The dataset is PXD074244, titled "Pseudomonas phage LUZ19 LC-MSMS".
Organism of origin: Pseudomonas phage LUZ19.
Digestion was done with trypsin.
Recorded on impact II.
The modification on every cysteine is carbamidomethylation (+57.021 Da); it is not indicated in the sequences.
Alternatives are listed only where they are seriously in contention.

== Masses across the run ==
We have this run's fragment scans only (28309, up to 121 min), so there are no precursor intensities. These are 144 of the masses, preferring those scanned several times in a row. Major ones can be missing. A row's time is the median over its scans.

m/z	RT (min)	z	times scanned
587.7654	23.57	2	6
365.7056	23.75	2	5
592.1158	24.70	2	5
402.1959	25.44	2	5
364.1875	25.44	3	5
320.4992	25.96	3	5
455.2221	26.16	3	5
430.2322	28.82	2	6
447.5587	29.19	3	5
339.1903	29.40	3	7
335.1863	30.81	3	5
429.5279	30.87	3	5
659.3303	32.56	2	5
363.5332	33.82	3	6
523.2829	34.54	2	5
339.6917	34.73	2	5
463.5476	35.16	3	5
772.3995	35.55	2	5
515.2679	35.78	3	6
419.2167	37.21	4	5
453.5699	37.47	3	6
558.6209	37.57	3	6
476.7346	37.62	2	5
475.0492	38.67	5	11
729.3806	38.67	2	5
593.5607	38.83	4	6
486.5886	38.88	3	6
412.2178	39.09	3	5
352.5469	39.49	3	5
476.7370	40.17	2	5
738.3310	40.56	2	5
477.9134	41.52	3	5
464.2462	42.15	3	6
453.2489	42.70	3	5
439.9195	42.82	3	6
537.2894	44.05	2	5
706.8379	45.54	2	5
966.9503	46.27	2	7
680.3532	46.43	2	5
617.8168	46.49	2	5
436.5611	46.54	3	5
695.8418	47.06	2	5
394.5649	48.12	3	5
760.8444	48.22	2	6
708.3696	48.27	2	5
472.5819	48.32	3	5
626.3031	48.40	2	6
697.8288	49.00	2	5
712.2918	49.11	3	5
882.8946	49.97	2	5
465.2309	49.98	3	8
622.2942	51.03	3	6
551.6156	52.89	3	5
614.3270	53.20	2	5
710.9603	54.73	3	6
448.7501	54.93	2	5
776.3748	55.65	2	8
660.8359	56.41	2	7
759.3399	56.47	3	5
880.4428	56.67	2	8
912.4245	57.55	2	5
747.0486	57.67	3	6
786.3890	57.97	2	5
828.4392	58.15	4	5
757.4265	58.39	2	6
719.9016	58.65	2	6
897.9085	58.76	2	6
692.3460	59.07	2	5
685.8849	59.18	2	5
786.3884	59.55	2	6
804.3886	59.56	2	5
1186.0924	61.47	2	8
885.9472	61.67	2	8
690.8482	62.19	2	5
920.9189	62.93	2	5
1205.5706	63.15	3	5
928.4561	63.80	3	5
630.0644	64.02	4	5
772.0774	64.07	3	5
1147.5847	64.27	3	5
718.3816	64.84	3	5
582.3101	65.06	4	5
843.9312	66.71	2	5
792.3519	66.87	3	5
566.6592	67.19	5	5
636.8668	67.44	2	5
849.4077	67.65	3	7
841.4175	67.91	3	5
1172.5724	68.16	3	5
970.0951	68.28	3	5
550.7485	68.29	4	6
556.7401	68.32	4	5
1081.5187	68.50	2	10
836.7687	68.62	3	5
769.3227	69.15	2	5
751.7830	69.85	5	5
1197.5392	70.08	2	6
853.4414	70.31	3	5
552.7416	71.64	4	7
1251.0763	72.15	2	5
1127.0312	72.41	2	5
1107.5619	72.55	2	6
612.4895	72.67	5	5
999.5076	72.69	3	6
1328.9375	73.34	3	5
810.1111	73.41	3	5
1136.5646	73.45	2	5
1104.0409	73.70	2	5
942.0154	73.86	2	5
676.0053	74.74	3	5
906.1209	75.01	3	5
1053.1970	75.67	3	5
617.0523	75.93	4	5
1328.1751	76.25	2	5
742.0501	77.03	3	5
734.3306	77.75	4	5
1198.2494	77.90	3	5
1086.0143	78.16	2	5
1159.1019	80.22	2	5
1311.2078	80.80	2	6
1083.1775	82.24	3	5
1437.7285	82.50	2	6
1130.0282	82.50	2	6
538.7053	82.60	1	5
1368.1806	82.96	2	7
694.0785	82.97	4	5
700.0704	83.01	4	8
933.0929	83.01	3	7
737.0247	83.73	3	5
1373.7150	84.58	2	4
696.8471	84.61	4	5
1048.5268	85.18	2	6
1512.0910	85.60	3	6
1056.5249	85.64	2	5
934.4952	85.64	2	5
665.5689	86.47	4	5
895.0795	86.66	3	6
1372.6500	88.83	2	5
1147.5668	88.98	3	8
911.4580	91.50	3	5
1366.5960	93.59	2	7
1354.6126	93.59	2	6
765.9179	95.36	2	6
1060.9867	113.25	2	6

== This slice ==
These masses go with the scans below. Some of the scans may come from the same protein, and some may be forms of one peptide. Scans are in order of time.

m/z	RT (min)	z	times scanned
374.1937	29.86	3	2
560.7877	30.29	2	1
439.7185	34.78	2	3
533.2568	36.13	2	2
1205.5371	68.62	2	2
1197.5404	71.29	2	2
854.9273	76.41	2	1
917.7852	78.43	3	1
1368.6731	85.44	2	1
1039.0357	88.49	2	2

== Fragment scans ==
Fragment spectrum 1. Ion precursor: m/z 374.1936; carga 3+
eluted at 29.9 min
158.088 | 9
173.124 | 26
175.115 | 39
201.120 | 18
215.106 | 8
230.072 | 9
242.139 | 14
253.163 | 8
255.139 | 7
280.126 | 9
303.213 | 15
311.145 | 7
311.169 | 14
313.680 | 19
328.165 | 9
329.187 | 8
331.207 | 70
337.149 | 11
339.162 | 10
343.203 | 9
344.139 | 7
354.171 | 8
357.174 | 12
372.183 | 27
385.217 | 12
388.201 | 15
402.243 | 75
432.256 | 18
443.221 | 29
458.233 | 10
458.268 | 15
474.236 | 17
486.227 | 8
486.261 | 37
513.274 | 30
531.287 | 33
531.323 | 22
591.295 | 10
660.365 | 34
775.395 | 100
Identified fragments: y1 = 175.115, y3 = 331.207, y4 = 402.243, y5 = 531.287, b3 = 372.183, b4 = 443.221, y1-NH3 = 158.088, y4-NH3 = 385.217, y5-H2O = 513.274, b3-H2O = 354.171, internal-EAGV = 357.174
Rank 1: NKEAFEAGVR (0.99)

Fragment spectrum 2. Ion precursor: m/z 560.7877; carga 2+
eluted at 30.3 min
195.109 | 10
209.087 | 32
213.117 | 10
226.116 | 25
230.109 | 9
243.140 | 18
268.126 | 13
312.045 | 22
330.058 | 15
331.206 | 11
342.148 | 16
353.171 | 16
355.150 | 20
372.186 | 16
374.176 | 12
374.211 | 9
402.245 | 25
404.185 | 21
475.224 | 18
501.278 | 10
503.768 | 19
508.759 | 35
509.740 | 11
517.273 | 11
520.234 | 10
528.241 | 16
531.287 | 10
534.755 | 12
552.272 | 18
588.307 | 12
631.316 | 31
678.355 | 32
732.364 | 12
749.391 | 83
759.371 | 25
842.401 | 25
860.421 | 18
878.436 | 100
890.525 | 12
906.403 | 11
Same neutral mass as scan 1, at another charge and at about the same time. Shared peaks include that scan's b3, y3, y4 and y5.
Identified fragments: y3 = 331.206, y4 = 402.245, y5 = 531.287, y6 = 678.355, y7 = 749.391, y8 = 878.436, y9^2 = 503.768, b3 = 372.186, y7-NH3 = 732.364, y8-H2O = 860.421, b2-NH3 = 226.116, prec-NH3^2 = 552.272
Rank 1: NKEAFEAGVR (0.99)

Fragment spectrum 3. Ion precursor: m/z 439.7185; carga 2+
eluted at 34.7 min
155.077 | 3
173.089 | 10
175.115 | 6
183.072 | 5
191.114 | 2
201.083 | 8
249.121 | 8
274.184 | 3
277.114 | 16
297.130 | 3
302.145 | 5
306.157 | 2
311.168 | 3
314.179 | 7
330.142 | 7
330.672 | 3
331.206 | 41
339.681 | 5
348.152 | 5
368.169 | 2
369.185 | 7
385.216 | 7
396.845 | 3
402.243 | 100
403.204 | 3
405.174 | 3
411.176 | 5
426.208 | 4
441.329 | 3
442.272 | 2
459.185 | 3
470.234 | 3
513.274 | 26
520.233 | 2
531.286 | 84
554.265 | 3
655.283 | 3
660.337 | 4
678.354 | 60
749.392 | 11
Relative to scan 1, this peptide measures about 242.14 Da lighter. The peaks in common include scan 1's y1, y3, y4 and y5. Shifted by that mass: scan 1's b4 to 201.083 (b2 here).
Identified fragments: y1 = 175.115, y2 = 274.184, y3 = 331.206, y4 = 402.243, y5 = 531.286, y6 = 678.354, y6^2 = 339.681, y7 = 749.392, b2 = 201.083, b3 = 348.152, y3-NH3 = 314.179, y4-NH3 = 385.216, y5-H2O = 513.274, y6-H2O = 660.337, y6-H2O^2 = 330.672, b2-H2O = 183.072, b3-H2O = 330.142, b4-H2O = 459.185, a2 = 173.089, internal-FE-CO = 249.121, internal-FE = 277.114, internal-FEAG = 405.174
Rank 1: EAFEAGVR (0.99)

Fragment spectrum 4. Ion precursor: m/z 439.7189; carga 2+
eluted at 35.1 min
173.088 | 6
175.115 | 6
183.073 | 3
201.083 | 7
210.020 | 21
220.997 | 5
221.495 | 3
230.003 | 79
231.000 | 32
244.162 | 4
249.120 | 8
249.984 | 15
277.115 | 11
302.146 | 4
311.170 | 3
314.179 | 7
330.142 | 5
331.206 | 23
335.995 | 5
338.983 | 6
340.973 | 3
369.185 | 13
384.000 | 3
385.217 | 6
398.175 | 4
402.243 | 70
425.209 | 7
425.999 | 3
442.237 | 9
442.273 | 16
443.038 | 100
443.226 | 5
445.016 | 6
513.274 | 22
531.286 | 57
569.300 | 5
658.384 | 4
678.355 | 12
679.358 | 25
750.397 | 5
The same precursor as scan 3 and at about the same time. Shared peaks include scan 3's y3, y4, y5 and y6.
Identified fragments: y3 = 331.206, y4 = 402.243, y5 = 531.286, y6 = 678.355, y3-NH3 = 314.179, y4-NH3 = 385.217, y5-H2O = 513.274, b3-H2O = 330.142
Rank 1: EAFEAGVR (0.99)

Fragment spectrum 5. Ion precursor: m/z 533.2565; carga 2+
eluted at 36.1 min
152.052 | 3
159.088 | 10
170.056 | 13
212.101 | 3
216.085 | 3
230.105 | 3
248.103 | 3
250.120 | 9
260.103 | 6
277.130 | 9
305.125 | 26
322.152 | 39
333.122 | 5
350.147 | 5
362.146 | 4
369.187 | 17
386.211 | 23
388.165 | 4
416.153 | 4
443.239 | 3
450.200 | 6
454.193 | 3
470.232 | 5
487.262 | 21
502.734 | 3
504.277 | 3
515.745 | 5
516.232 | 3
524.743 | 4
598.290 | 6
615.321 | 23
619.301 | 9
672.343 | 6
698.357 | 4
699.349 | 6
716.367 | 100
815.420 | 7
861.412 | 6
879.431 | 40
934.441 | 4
Identified fragments: y3 = 386.211, y4 = 487.262, y5 = 615.321, y6 = 716.367, y7 = 879.431, b2 = 350.147, y3-NH3 = 369.187, y4-NH3 = 470.232, y5-NH3 = 598.290, y6-H2O = 698.357, y7-H2O = 861.412, a2 = 322.152, prec-NH3^2 = 524.743, internal-PN = 212.101
Rank 1: WYTQTPNR (0.99)

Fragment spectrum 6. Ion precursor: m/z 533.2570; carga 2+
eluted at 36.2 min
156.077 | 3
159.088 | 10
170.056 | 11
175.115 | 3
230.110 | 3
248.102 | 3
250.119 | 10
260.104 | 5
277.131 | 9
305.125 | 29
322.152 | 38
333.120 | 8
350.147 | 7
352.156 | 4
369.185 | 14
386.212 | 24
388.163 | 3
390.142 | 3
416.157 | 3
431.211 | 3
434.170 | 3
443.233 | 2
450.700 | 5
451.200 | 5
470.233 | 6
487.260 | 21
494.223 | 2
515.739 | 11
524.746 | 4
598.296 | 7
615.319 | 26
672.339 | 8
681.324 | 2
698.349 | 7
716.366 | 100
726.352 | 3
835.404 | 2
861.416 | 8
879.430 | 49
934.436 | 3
The same precursor as scan 5 and at about the same time. Shared peaks include that scan's b2, y3, y4, y5, y6 and y7.
Identified fragments: y3 = 386.212, y4 = 487.260, y5 = 615.319, y6 = 716.366, y7 = 879.430, b2 = 350.147, b3 = 451.200, y3-NH3 = 369.185, y4-NH3 = 470.233, y5-NH3 = 598.296, y6-H2O = 698.349, y7-H2O = 861.416, y7-H2O^2 = 431.211, a2 = 322.152, prec-NH3^2 = 524.746, internal-YTQT = 494.223
Rank 1: WYTQTPNR (0.99)

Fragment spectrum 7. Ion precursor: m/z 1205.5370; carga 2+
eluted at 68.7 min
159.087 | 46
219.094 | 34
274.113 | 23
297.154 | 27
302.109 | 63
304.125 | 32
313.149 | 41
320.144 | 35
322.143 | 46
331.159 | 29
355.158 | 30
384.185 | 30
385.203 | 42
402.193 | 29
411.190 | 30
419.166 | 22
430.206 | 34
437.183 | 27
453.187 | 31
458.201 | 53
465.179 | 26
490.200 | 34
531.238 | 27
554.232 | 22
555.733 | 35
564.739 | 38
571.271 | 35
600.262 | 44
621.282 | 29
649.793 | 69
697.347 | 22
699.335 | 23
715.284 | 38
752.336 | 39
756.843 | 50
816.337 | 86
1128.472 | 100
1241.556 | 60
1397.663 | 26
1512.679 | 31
Identified fragments: y2 = 219.094, y3 = 320.144, b4 = 453.187, b5 = 600.262, b6 = 715.284, b7 = 816.337, b10 = 1128.472, b11 = 1241.556, b11^2 = 621.282, b12^2 = 649.793, b13 = 1397.663, b13^2 = 699.335, b14 = 1512.679, b14^2 = 756.843, y6-H2O = 531.238, b7-CH4SO = 752.336, internal-PSQ = 313.149, internal-SAAT = 331.159, internal-WYS = 437.183, internal-GVDW = 458.201, internal-DWY = 465.179
Rank 1: M(+15.99)APHFDTPSQIGVDWYSAATAE (0.98)

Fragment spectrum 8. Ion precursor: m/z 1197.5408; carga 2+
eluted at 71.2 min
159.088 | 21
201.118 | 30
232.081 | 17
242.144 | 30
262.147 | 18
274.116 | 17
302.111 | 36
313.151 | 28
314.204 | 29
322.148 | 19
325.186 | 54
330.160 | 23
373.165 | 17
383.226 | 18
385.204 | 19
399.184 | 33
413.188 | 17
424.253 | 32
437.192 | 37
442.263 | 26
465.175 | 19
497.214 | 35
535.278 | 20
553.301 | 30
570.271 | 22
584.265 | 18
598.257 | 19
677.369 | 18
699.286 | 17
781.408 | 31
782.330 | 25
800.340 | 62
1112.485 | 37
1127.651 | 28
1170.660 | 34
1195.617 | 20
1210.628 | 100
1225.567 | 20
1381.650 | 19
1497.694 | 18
Against scan 7, this peptide measures about 15.99 Da lighter. Moved by the same mass: scan 7's b4 to 437.192, b5 to 584.265, b6 to 699.286, b7 to 800.340, b10 to 1112.485.
Identified fragments: y14 = 1497.694, b4 = 437.192, b5 = 584.265, b6 = 699.286, b7 = 800.340, b10 = 1112.485, b11 = 1225.567, b13 = 1381.650, y4-H2O = 373.165, b7-H2O = 782.330, internal-PSQ = 313.151, internal-DWY = 465.175, internal-PHFD = 497.214
Rank 1: MAPHFDTPSQIGVDWYSAATAE (0.90)

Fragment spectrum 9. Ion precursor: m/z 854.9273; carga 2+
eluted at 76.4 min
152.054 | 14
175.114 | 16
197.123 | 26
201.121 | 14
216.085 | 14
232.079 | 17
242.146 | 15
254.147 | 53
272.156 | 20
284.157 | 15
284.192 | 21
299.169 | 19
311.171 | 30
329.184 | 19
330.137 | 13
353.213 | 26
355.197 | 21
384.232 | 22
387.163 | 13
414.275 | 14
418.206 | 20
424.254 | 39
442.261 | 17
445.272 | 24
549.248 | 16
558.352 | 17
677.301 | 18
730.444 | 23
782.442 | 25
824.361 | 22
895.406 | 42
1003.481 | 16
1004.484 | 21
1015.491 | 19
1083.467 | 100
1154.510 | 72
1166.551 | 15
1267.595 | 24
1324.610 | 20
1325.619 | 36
Identified fragments: y4 = 418.206, y5 = 549.248, y6 = 677.301, y7 = 824.361, y8 = 895.406, y10 = 1083.467, y11 = 1154.510, y12 = 1267.595, y13 = 1324.610, b3 = 272.156, b5 = 442.261, b3-H2O = 254.147, b5-H2O = 424.254, internal-SI = 201.121, internal-GLAG = 299.169
Rank 1: ASILGLAGMAFQMGEGR (0.99)

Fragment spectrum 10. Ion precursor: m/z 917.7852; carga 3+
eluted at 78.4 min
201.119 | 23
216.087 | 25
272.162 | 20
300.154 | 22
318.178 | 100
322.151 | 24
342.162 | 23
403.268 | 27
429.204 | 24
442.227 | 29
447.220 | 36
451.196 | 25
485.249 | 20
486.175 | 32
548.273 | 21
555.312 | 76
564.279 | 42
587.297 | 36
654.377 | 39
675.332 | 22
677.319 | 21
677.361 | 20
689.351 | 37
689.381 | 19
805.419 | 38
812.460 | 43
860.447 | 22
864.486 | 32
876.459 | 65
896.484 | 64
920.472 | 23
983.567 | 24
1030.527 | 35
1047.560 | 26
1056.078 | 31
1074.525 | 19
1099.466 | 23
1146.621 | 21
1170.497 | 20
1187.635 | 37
Identified fragments: y10 = 1099.466, y11 = 1170.497, b3 = 300.154, b4 = 429.204, a3 = 272.162
Rank 1: LADELGVTNNASILGLAGMAFQM(+15.99)GEGR (0.35) or LADELGVTNNASILGLAGM(+15.99)AFQMGEGR (0.25)

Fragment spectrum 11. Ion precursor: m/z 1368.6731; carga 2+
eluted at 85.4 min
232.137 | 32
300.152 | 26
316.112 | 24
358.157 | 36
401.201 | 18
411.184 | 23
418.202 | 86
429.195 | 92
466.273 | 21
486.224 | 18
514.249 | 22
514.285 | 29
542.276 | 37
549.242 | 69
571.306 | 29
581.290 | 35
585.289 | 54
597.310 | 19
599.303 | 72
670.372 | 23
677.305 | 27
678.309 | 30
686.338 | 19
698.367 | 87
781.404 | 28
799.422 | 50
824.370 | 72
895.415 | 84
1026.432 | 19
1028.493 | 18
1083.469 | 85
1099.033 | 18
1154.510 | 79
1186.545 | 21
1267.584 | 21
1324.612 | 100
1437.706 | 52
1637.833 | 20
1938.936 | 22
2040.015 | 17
Relative to scan 9, the neutral mass is about 1027.49 Da heavier. The peaks in common include that scan's y5, y6, y7, y8, y10, y11, y12 and y13.
Identified fragments: y2 = 232.137, y4 = 418.202, y5 = 549.242, y6 = 677.305, y7 = 824.370, y8 = 895.415, y9 = 1026.432, y10 = 1083.469, y11 = 1154.510, y12 = 1267.584, y13 = 1324.612, y14 = 1437.706, y16 = 1637.833, b3 = 300.152, b4 = 429.195, b5 = 542.276, b6 = 599.303, b7 = 698.367, b8 = 799.422, b10 = 1028.493, b12 = 1186.545, b4-H2O = 411.184, b6-H2O = 581.290, b8-H2O = 781.404, a4 = 401.201, a5 = 514.285, a6 = 571.306, a7 = 670.372, internal-ADE = 316.112, internal-DEL = 358.157
Rank 1: LADELGVTNN(+0.98)ASILGLAGMAFQMGEGR (0.60) or LADELGVTNNASILGLAGMAFQMGEGR with an M+1 precursor (0.20) or LADELGVTN(+0.98)NASILGLAGMAFQMGEGR (0.20)

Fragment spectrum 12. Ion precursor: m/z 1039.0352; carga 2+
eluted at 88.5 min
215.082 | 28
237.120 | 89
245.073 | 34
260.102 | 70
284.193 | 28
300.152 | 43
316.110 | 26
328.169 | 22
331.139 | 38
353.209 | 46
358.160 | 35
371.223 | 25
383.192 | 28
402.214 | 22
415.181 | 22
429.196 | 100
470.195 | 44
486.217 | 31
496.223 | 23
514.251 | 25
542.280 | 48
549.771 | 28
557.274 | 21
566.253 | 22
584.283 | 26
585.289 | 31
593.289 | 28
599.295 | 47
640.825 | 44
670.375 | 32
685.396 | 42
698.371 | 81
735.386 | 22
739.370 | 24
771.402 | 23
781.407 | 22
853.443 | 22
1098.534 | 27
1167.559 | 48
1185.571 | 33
Identified fragments: y2 = 237.120, y5 = 496.223, b3 = 300.152, b4 = 429.196, b5 = 542.280, b6 = 599.295, b7 = 698.371, b11 = 1098.534, b12 = 1185.571, b8-H2O = 781.407, b12-H2O = 1167.559, a7 = 670.375, internal-ILG = 284.193, internal-ADE = 316.110, internal-AGMA = 331.139, internal-DEL = 358.160, internal-DELG = 415.181
Rank 1: LADELGVTNNASILGLAGMAF (0.90)

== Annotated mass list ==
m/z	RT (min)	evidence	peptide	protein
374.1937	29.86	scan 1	NKEAFEAGVR	gp36
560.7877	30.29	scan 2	NKEAFEAGVR	gp36
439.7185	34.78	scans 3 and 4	EAFEAGVR	gp36
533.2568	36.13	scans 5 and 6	WYTQTPNR	gp36
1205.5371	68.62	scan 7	M(+15.99)APHFDTPSQIGVDWYSAATAE	gp36
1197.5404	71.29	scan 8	MAPHFDTPSQIGVDWYSAATAE	gp36
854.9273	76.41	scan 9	ASILGLAGMAFQMGEGR	gp36
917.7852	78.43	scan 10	LADELGVTNNASILGLAGMAFQM(+15.99)GEGR (only a guess)	gp36, if the peptide is right
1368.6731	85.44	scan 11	LADELGVTNN(+0.98)ASILGLAGMAFQMGEGR (modification uncertain)	gp36
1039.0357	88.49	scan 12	LADELGVTNNASILGLAGMAF	gp36

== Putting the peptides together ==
- Scans 1, 2, 3, 4, 5, 6, 7, 8, 9, 11 and 12: 7 peptides of Internal virion protein (gp36, A9J7C3). These scans cover residues 808-834, 849-858, 862-869 and 877-898 of its 898 residues. Scan 10 may belong here too.